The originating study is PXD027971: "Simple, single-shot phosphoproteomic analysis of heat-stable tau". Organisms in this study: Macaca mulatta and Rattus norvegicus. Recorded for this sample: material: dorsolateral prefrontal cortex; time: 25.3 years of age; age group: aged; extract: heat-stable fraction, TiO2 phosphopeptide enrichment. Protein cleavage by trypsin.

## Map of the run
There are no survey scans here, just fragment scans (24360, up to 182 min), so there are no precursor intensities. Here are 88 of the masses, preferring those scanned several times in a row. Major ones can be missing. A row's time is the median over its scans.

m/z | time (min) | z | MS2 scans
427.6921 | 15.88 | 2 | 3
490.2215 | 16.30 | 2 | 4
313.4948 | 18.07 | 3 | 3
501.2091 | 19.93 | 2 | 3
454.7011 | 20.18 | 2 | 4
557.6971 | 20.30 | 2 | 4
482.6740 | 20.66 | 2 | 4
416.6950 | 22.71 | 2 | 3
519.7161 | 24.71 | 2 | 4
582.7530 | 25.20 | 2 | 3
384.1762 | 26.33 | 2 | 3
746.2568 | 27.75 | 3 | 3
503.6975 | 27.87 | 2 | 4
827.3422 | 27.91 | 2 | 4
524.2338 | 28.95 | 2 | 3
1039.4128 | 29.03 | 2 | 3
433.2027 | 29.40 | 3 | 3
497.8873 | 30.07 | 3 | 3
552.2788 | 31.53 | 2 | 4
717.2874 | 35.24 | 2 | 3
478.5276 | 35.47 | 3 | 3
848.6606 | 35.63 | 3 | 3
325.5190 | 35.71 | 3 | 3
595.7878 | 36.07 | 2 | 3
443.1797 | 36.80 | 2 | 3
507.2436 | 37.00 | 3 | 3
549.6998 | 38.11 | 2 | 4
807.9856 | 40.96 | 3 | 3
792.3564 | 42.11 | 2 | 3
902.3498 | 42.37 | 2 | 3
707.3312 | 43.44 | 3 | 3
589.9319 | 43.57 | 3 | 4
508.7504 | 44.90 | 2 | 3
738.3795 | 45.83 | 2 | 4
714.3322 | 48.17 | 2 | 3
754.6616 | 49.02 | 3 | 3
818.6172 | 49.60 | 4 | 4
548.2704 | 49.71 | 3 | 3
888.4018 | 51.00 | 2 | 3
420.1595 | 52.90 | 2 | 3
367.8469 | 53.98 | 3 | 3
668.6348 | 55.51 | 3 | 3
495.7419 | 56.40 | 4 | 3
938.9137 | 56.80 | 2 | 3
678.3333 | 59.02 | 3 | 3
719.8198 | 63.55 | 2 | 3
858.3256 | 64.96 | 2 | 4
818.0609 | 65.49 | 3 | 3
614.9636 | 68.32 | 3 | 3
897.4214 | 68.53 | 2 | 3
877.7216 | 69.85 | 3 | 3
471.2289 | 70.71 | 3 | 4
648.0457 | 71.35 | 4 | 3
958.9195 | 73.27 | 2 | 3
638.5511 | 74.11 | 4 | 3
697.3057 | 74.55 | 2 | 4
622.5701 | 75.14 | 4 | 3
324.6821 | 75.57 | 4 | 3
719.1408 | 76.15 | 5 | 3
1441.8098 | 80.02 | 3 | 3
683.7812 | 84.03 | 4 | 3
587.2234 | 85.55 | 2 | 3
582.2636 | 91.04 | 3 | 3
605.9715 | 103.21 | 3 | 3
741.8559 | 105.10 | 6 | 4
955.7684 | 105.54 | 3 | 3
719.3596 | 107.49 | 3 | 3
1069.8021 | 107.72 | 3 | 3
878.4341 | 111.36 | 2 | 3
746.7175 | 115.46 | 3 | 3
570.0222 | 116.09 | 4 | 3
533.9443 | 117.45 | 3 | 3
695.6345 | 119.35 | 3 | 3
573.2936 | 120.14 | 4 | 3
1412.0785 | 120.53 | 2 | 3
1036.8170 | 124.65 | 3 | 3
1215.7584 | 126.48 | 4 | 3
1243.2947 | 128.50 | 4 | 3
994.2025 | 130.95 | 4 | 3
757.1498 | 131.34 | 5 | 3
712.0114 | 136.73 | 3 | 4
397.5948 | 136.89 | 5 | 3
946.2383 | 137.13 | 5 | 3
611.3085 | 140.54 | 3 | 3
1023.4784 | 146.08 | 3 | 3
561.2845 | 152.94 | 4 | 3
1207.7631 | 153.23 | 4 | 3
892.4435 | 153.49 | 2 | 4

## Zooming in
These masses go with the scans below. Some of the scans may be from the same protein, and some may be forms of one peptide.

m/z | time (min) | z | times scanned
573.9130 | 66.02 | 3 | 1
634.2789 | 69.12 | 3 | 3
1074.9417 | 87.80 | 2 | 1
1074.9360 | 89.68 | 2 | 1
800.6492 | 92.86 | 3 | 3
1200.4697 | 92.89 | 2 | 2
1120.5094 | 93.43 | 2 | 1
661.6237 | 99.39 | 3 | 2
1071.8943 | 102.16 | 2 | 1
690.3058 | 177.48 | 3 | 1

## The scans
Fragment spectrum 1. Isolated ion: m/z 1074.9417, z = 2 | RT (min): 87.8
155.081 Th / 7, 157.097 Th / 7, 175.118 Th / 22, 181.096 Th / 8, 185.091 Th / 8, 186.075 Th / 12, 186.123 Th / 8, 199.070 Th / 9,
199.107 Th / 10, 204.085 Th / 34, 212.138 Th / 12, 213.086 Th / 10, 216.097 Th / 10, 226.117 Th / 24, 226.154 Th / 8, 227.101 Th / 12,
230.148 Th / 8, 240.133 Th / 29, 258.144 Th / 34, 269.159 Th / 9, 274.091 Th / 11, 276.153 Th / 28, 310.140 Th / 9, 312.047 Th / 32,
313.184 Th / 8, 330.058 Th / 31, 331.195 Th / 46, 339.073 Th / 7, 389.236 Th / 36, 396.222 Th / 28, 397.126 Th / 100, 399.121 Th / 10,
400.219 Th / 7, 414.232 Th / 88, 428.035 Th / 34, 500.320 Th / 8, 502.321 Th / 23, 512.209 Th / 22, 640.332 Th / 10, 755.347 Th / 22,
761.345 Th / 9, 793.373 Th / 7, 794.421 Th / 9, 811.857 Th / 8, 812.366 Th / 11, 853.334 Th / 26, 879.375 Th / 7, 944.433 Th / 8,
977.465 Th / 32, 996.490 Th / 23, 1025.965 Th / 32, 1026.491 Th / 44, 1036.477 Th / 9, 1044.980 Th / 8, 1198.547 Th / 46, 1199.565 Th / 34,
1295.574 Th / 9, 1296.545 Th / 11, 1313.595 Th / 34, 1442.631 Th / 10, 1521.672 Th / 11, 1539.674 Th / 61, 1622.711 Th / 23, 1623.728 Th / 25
Marked peaks:
y2 +EK	276.153
y3 +I	389.236
y4 +I	502.321
y6 +YE	794.421
y10	1296.545
b3 +TTK	331.195
b4 +T[Phospho]	512.209
b7 +PED	853.334
y2-H2O	258.144
y8-H3PO4	1026.491
y10-H3PO4	1198.547
y11-H3PO4	1313.595
y12-H3PO4	1442.631
y13-H3PO4	1539.674
b2-H2O	185.091
b3-H2O	313.184
b4-H3PO4	414.232
b6-H3PO4	640.332
b7-H3PO4	755.347
b8-H3PO4	812.366
int. PE-CO	199.107
int. TK-H2O	212.138
int. PE	227.101
int. TK	230.148
Proposed peptides:
1) TTKT[Phospho]PEDGDYS[Phospho]YEIIEK (prob. 95%)
Source protein: Microtubule-associated protein 1B (EGK_16567, G7MU92)

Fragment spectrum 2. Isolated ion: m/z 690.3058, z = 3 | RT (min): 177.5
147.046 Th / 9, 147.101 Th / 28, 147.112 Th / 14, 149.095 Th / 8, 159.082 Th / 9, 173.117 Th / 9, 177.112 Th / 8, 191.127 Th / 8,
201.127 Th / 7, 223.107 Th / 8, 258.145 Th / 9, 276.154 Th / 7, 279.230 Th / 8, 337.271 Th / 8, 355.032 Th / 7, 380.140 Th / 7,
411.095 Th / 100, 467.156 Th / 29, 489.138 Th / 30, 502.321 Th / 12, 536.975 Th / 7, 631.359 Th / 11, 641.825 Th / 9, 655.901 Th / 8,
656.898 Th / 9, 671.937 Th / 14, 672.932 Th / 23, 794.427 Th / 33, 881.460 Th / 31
Relative to scan 1, this peptide measures about 79.97 Da lighter. Recurring here: that scan's y2, y4 and y6.
Marked peaks:
y1 +K	147.112
y2 +E	276.154
y4 +II	502.321
y5 +E	631.359
y6 +Y	794.427
y7 +S	881.460
y2-H2O	258.145
Proposed peptides:
1) TTKT[Phospho]PEDGDYSYEIIEK (prob. 60%)
2) T[Phospho]TKTPEDGDYSYEIIEK (prob. 15%)
3) TT[Phospho]KTPEDGDYSYEIIEK (prob. 10%)
Source protein: Microtubule-associated protein 1B (EGK_16567, G7MU92)

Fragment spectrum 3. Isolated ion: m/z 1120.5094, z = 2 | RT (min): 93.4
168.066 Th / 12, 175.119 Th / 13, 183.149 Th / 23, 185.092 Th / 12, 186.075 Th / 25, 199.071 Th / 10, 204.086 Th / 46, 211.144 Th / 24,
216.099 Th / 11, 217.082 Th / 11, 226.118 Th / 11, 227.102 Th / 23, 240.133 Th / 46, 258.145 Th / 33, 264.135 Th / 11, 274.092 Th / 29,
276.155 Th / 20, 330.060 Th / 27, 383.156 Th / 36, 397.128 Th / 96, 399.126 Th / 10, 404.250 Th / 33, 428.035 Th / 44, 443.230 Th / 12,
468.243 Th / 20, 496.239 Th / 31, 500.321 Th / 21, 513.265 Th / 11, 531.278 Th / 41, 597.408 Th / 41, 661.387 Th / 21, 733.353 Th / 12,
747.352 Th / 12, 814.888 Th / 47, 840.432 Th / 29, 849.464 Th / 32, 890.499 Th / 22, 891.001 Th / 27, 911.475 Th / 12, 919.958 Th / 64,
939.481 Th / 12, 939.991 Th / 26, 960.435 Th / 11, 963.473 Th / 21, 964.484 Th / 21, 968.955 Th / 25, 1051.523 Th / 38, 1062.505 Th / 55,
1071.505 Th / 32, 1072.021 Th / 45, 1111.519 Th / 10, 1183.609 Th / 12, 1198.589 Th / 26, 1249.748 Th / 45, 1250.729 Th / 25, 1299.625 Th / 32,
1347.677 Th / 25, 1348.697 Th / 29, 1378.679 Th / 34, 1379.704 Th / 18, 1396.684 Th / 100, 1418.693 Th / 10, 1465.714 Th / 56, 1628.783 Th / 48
Marked peaks:
y2 +EK	276.155
y3 +K	404.250
y6 +SAV	661.387
y8 +ST	849.464
y9 +D	964.484
y10 +S	1051.523
y11 +F	1198.589
y12 +T	1299.625
y13 +P	1396.684
y17²⁺	968.955
b2 +ES	217.082
y2-H2O	258.145
y13-H2O	1378.679
y14-H3PO4	1465.714
y14-H3PO4²⁺	733.353
y15-H3PO4	1628.783
y15-H3PO4²⁺	814.888
y17-H3PO4²⁺	919.958
y17-NH3²⁺	960.435
y18-H3PO4²⁺	963.473
b2-H2O	199.071
b4-H2O	383.156
b5-H2O	496.239
precursor-H3PO4²⁺	1071.505
int. PL-CO	183.149
int. SP	185.092
int. PL	211.144
Proposed peptides:
1) ESSPLYS[Phospho]PTFSDSTSAVKEK (prob. 99%)
Source protein: Microtubule-associated protein 1B (EGK_16567, G7MU92)

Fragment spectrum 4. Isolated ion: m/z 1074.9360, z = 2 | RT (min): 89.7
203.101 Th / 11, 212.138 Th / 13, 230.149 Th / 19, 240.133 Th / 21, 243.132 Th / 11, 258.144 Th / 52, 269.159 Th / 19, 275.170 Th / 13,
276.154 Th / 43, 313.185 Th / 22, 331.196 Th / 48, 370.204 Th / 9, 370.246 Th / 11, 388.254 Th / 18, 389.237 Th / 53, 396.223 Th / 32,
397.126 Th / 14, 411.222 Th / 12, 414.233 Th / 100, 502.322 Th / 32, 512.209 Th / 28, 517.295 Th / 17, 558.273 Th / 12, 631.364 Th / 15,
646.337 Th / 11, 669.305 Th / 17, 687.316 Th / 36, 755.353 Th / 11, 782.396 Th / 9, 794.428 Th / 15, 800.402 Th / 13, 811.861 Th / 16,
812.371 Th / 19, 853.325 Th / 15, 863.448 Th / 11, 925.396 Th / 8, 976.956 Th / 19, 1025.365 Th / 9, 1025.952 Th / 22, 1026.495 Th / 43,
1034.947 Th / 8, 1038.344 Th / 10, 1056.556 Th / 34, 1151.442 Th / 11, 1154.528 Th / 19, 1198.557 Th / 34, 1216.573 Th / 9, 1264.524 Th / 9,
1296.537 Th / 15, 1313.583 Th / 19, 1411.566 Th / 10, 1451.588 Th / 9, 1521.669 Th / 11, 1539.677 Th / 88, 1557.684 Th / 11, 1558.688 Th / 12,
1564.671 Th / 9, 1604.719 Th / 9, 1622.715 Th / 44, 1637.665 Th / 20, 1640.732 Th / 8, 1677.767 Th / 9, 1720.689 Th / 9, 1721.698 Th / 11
The same precursor as scan 1, but 2 min later. Shared peaks include scan 1's b3, b4, b7, y2, y3, y4, y6 and y10.
Marked peaks:
y2 +EK	276.154
y3 +I	389.237
y4 +I	502.322
y5 +E	631.364
y6 +Y	794.428
y10	1296.537
y11 +D	1411.566
y13 +PE	1637.665
b2 +TT	203.101
b3 +K	331.196
b4 +T[Phospho]	512.209
b7 +PED	853.325
y2-H2O	258.144
y7-H3PO4	863.448
y10-H3PO4	1198.557
y11-H3PO4	1313.583
y13-H3PO4	1539.677
y14-H3PO4	1720.689
b3-H2O	313.185
b4-H3PO4	414.233
b7-H3PO4	755.353
b8-H3PO4	812.371
precursor-H3PO4²⁺	1025.952
int. TK-H2O	212.138
int. TK	230.149
int. EI	243.132
y14-H3PO4 isotope	1721.698
Proposed peptides:
1) TTKT[Phospho]PEDGDYS[Phospho]YEIIEK (prob. 98%)
Source protein: Microtubule-associated protein 1B (EGK_16567, G7MU92)

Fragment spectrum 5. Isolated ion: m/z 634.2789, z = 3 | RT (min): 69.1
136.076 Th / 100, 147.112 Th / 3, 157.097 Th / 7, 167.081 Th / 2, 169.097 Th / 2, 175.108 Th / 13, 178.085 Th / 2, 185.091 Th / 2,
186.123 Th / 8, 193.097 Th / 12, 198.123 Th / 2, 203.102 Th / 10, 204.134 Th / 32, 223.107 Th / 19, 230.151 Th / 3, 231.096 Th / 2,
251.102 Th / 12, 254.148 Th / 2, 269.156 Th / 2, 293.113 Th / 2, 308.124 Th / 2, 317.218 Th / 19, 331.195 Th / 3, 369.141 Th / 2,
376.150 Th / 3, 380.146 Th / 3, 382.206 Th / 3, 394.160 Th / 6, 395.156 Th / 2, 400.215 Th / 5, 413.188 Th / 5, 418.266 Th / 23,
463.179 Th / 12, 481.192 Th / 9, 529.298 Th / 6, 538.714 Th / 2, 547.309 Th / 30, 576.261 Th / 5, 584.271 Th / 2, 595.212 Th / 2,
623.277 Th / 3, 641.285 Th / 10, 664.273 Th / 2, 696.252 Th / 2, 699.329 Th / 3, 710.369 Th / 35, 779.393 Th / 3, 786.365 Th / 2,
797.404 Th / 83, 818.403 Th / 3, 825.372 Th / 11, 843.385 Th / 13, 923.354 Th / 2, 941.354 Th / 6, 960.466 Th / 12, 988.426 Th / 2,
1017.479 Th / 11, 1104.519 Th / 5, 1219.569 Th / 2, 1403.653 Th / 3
Marked peaks:
y1 +K	147.112
y2 +G	204.134
y3 +I	317.218
y4 +T	418.266
y5 +E	547.309
y6 +Y	710.369
y7 +S	797.404
y8 +Y	960.466
y9 +G	1017.479
y10 +S	1104.519
b2 +TT	203.102
b3 +K	331.195
b9	941.354
y2-H2O	186.123
y5-H2O	529.298
y7-H2O	779.393
b2-H2O	185.091
b3-H2O²⁺	157.097
b4-H3PO4	400.215
b6-H2O	664.273
b7-H3PO4	699.329
b8-H3PO4	786.365
b9-H3PO4	843.385
b9-H2O	923.354
a2	175.108
int. YS-CO	223.107
int. TK	230.151
int. ET	231.096
int. YS	251.102
int. YE	293.113
int. SGY	308.124
int. YET-H2O	376.150
int. SYE	380.146
int. YET	394.160
int. SGYS	395.156
int. SYET	481.192
imm. Y	136.076
Proposed peptides:
1) TTKS[Phospho]PSDSGYSYETIGK (prob. 95%)
Source protein: Microtubule-associated protein 1B (EGK_16567, G7MU92)

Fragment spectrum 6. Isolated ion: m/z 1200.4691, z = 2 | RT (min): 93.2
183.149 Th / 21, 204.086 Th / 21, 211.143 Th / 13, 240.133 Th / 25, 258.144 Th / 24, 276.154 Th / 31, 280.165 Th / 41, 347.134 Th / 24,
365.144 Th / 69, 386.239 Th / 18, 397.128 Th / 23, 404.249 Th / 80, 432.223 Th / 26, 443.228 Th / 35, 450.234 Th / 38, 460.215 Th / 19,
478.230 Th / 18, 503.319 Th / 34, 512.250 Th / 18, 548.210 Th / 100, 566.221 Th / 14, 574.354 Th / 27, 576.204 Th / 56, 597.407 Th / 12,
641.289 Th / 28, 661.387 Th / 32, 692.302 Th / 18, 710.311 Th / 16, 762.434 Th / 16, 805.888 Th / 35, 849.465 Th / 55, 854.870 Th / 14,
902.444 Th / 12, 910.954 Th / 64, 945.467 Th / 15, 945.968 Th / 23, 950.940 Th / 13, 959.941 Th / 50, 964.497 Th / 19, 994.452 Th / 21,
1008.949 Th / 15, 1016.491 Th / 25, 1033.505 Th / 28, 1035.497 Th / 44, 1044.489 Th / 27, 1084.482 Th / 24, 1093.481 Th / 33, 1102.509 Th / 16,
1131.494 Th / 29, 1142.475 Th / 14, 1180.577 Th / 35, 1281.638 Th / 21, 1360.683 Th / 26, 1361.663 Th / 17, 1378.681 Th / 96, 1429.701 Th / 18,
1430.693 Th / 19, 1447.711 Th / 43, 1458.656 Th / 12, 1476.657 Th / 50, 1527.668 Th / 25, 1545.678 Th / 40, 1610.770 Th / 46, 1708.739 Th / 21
Against scan 3, this peptide measures about 159.92 Da heavier. Shared peaks include that scan's y2, y3, y6, y8 and y9.
Marked peaks:
y2 +EK	276.154
y3 +K	404.249
y4 +V	503.319
y5 +A	574.354
y6 +S	661.387
y7 +T	762.434
y8 +S	849.465
y9 +D	964.497
y10 +S[Phospho]	1131.494
y13 +PTF	1476.657
y2-H2O	258.144
y3-H2O	386.239
y10-H3PO4	1033.505
y11-H3PO4	1180.577
y12-H3PO4	1281.638
y13-H3PO4	1378.681
y13-H2O	1458.656
y14-H3PO4	1545.678
y15-H3PO4	1708.739
y15-H3PO4²⁺	854.870
y17-H3PO4²⁺	959.941
b5-H2O	576.204
int. PL-CO	183.149
int. PL	211.143
Proposed peptides:
1) ESS[Phospho]PLYS[Phospho]PTFS[Phospho]DSTSAVKEK (prob. 80%)
2) ES[Phospho]SPLYS[Phospho]PTFS[Phospho]DSTSAVKEK (prob. 20%)
Source protein: Microtubule-associated protein 1B (EGK_16567, G7MU92)

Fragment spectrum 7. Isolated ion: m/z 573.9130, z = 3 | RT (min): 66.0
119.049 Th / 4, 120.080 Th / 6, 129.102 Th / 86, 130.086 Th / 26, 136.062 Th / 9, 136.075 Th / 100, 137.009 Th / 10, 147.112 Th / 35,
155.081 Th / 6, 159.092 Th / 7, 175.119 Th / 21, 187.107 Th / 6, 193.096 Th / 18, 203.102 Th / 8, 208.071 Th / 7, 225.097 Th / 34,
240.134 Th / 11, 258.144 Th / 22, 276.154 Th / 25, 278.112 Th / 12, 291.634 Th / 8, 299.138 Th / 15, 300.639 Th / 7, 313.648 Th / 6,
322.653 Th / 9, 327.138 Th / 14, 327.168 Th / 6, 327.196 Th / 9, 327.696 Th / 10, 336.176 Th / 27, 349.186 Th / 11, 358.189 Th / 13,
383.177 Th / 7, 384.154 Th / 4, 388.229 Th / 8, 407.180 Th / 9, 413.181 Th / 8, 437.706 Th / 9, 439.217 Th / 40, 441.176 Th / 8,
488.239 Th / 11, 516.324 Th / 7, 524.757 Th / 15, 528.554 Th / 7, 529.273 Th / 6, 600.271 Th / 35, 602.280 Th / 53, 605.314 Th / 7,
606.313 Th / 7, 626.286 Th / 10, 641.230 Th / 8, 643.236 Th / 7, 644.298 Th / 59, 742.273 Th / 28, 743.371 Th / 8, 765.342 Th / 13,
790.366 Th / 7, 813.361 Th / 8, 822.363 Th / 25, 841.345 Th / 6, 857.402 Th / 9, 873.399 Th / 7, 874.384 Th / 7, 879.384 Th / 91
Marked peaks:
y1 +K	147.112
y2 +E	276.154
y3 +Y	439.217
y4 +Y	602.280
y5 +Y	765.342
y5²⁺	383.177
y6 +G	822.363
y7 +G	879.384
b2 +TT	203.102
b6	742.273
b7 +V	841.345
y1-H2O	129.102
y1-NH3	130.086
y2-H2O	258.144
b5-H3PO4	529.273
b6-H3PO4	644.298
b6-H3PO4²⁺	322.653
b7-H3PO4	743.371
b8-NH3²⁺	441.176
b9-H3PO4	857.402
int. GGY	278.112
int. GYY	384.154
imm. Y	136.075
Proposed peptides:
1) TTRTS[Phospho]DVGGYYYEK (prob. 55%)
2) TTRT[Phospho]SDVGGYYYEK (prob. 30%)
3) TT[Phospho]RTSDVGGYYYEK (prob. 10%)
4) T[Phospho]TRTSDVGGYYYEK (prob. 5%)
Source protein: Microtubule-associated protein 1B (EGK_16567, G7MU92)

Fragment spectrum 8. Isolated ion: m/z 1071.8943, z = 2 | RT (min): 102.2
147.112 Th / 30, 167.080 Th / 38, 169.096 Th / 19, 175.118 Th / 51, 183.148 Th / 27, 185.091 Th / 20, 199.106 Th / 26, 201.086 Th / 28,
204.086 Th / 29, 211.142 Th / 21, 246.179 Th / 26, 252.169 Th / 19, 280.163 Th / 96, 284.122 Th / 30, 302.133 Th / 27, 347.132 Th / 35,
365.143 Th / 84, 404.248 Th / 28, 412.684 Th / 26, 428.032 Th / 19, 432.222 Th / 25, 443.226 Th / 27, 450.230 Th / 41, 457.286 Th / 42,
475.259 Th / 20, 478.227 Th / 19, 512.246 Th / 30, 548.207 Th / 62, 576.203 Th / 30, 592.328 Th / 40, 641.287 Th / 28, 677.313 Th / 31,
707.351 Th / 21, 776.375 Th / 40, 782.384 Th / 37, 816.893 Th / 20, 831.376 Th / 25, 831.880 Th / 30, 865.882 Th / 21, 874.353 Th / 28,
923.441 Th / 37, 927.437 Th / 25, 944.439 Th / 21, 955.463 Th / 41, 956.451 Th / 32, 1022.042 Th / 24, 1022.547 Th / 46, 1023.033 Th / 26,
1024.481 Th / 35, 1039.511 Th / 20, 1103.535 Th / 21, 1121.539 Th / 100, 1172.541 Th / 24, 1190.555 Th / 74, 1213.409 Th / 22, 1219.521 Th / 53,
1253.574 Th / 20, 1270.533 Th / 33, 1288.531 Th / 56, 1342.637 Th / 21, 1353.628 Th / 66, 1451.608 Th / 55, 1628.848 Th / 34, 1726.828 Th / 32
Marked peaks:
y1 +K	147.112
y2 +V	246.179
y4 +SA	404.248
y6 +ST	592.328
y7 +D	707.351
y8 +S[Phospho]	874.353
y11 +PTF	1219.521
y8-H3PO4	776.375
y9-H3PO4	923.441
y10-H3PO4	1024.481
y11-H3PO4	1121.539
y12-H3PO4	1288.531
y13-H3PO4	1451.608
y15-H3PO4²⁺	831.376
b5-H2O	576.203
y15-H3PO4²⁺ isotope	831.880
Proposed peptides:
1) ESS[Phospho]PLYS[Phospho]PTFS[Phospho]DSTSAVK (prob. 75%)
2) ES[Phospho]SPLYS[Phospho]PTFS[Phospho]DSTSAVK (prob. 25%)
Source protein: Microtubule-associated protein 1B (EGK_16567, G7MU92)

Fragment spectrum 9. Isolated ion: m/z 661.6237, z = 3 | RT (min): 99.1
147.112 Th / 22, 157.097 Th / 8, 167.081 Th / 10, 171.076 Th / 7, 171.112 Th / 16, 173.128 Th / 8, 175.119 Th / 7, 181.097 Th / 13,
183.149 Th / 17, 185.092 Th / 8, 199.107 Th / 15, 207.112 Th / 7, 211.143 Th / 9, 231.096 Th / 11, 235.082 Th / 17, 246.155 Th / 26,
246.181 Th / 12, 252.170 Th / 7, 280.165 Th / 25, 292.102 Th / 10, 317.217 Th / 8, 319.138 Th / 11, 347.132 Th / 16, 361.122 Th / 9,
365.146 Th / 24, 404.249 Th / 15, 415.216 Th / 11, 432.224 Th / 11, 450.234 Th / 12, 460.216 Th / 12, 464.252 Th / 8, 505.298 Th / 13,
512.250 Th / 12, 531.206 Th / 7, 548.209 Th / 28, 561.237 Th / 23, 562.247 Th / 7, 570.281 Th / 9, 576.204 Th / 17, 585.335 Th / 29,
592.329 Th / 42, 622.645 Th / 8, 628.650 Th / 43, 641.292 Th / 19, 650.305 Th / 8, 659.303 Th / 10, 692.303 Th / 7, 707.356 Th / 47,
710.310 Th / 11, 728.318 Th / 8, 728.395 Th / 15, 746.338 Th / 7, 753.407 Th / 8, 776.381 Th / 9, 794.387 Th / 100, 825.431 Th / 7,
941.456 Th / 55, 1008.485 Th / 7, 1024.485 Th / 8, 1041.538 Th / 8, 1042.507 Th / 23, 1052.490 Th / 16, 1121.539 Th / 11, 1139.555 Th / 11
Marked peaks:
y1 +K	147.112
y2 +V	246.181
y3 +A	317.217
y4 +S	404.249
y5 +T	505.298
y6 +S	592.329
y7 +D	707.356
y8 +S	794.387
y9 +F	941.456
y10 +T	1042.507
y11 +P	1139.555
y11²⁺	570.281
y8-H2O	776.381
y10-H2O	1024.485
y11-H2O	1121.539
b5-H2O	576.204
b6-H3PO4	659.303
b7-H3PO4	746.338
int. SP-CO	157.097
int. SP-H2O	167.081
int. AV	171.112
int. PT-H2O	181.097
int. PL-CO	183.149
int. SP	185.092
int. PT	199.107
int. PL	211.143
Proposed peptides:
1) ESS[Phospho]PLYSPTFSDSTSAVK (prob. 75%)
2) ES[Phospho]SPLYSPTFSDSTSAVK (prob. 20%)
Source protein: Microtubule-associated protein 1B (EGK_16567, G7MU92)

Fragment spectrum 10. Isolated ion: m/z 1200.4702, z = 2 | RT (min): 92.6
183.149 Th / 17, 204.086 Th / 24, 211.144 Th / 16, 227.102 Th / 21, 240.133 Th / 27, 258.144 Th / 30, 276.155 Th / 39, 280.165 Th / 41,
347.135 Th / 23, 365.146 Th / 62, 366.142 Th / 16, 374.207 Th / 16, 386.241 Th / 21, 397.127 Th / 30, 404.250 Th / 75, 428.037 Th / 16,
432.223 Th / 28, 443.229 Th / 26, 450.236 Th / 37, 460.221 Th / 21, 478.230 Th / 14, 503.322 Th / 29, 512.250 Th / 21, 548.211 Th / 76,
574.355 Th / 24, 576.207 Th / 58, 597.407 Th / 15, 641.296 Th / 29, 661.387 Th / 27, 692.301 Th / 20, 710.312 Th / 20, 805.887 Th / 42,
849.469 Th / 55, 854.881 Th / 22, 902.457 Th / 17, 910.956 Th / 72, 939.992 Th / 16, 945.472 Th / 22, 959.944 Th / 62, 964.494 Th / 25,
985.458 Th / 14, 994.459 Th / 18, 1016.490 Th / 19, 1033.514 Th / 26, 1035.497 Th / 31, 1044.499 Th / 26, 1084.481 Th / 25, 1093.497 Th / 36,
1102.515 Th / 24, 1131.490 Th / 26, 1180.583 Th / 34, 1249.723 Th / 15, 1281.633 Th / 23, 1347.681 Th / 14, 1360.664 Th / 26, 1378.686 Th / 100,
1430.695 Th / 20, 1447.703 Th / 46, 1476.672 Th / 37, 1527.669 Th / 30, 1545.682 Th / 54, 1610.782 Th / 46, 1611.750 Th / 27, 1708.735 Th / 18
Against scan 3, the neutral mass is about 159.92 Da heavier. Shared peaks include scan 3's y2, y3, y6, y8 and y9.
Marked peaks:
y2 +EK	276.155
y3 +K	404.250
y4 +V	503.322
y5 +A	574.355
y6 +S	661.387
y8 +ST	849.469
y9 +D	964.494
y10 +S[Phospho]	1131.490
y13 +PTF	1476.672
y2-H2O	258.144
y3-H2O	386.241
y10-H3PO4	1033.514
y11-H3PO4	1180.583
y12-H3PO4	1281.633
y13-H3PO4	1378.686
y14-H3PO4	1545.682
y15-H3PO4	1708.735
y15-H3PO4²⁺	854.881
y17-H3PO4²⁺	959.944
b5-H2O	576.207
int. PLY	374.207
Proposed peptides:
1) ESS[Phospho]PLYS[Phospho]PTFS[Phospho]DSTSAVKEK (prob. 75%)
2) ES[Phospho]SPLYS[Phospho]PTFS[Phospho]DSTSAVKEK (prob. 20%)
Source protein: Microtubule-associated protein 1B (EGK_16567, G7MU92)

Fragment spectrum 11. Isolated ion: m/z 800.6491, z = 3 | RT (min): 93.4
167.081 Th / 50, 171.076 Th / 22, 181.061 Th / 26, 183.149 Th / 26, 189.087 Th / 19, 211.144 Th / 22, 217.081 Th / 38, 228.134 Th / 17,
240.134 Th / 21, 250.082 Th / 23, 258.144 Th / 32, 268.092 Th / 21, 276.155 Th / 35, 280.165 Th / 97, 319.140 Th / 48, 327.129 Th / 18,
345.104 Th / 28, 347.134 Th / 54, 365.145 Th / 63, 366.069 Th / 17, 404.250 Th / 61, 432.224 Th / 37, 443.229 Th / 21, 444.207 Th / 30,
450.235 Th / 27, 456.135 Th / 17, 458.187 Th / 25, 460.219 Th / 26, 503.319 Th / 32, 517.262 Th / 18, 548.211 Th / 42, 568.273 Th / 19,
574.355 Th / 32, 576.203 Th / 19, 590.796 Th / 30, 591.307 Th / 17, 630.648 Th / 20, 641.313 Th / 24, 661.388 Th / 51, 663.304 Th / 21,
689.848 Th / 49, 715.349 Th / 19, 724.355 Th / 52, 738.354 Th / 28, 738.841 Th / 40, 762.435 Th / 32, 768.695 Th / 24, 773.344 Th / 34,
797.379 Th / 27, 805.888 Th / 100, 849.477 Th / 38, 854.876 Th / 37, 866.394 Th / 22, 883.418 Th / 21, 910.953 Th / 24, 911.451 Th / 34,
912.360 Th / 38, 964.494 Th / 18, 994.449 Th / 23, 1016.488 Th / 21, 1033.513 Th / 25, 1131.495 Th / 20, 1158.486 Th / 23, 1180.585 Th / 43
Relative to scan 3, the neutral mass is about 159.92 Da heavier. The peaks in common include that scan's b2, y2, y3, y6 and y9.
Marked peaks:
y2 +EK	276.155
y3 +K	404.250
y4 +V	503.319
y5 +A	574.355
y6 +S	661.388
y7 +T	762.435
y9 +DS	964.494
y10 +S[Phospho]	1131.495
y13²⁺ +PTF	738.841
b2 +ES	217.081
y2-H2O	258.144
y10-H3PO4	1033.513
y10-H3PO4²⁺	517.262
y11-H3PO4	1180.585
y11-H3PO4²⁺	590.796
y12-H3PO4²⁺	641.313
y13-H3PO4²⁺	689.848
y14-H3PO4²⁺	773.344
y15-H3PO4²⁺	854.876
b3-H2O	366.069
b5-H2O	576.203
a2	189.087
Proposed peptides:
1) ESS[Phospho]PLYS[Phospho]PTFS[Phospho]DSTSAVKEK (prob. 95%)
Source protein: Microtubule-associated protein 1B (EGK_16567, G7MU92)

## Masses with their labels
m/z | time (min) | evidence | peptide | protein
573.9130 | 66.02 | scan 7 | TTRTS[Phospho]DVGGYYYEK (site uncertain) | Microtubule-associated protein 1B (G7MU92)
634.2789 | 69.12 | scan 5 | TTKS[Phospho]PSDSGYSYETIGK | Microtubule-associated protein 1B (G7MU92)
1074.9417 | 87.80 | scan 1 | TTKT[Phospho]PEDGDYS[Phospho]YEIIEK | Microtubule-associated protein 1B (G7MU92)
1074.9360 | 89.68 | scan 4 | TTKT[Phospho]PEDGDYS[Phospho]YEIIEK | Microtubule-associated protein 1B (G7MU92)
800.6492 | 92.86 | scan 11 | ESS[Phospho]PLYS[Phospho]PTFS[Phospho]DSTSAVKEK | Microtubule-associated protein 1B (G7MU92)
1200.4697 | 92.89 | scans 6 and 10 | ESS[Phospho]PLYS[Phospho]PTFS[Phospho]DSTSAVKEK (site uncertain) | Microtubule-associated protein 1B (G7MU92)
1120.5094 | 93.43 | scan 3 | ESSPLYS[Phospho]PTFSDSTSAVKEK | Microtubule-associated protein 1B (G7MU92)
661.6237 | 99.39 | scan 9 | ESS[Phospho]PLYSPTFSDSTSAVK (site uncertain) | Microtubule-associated protein 1B (G7MU92)
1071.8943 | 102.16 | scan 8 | ESS[Phospho]PLYS[Phospho]PTFS[Phospho]DSTSAVK (site uncertain) | Microtubule-associated protein 1B (G7MU92)
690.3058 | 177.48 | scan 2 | TTKT[Phospho]PEDGDYSYEIIEK (site uncertain) | Microtubule-associated protein 1B (G7MU92)

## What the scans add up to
- Scans 1, 2, 3, 4, 5, 6, 7, 8, 9, 10 and 11: 5 peptides of Microtubule-associated protein 1B (EGK_16567, G7MU92). These scans cover residues 1791-1810, 1895-1908 and 1912-1945 of its 2468 residues.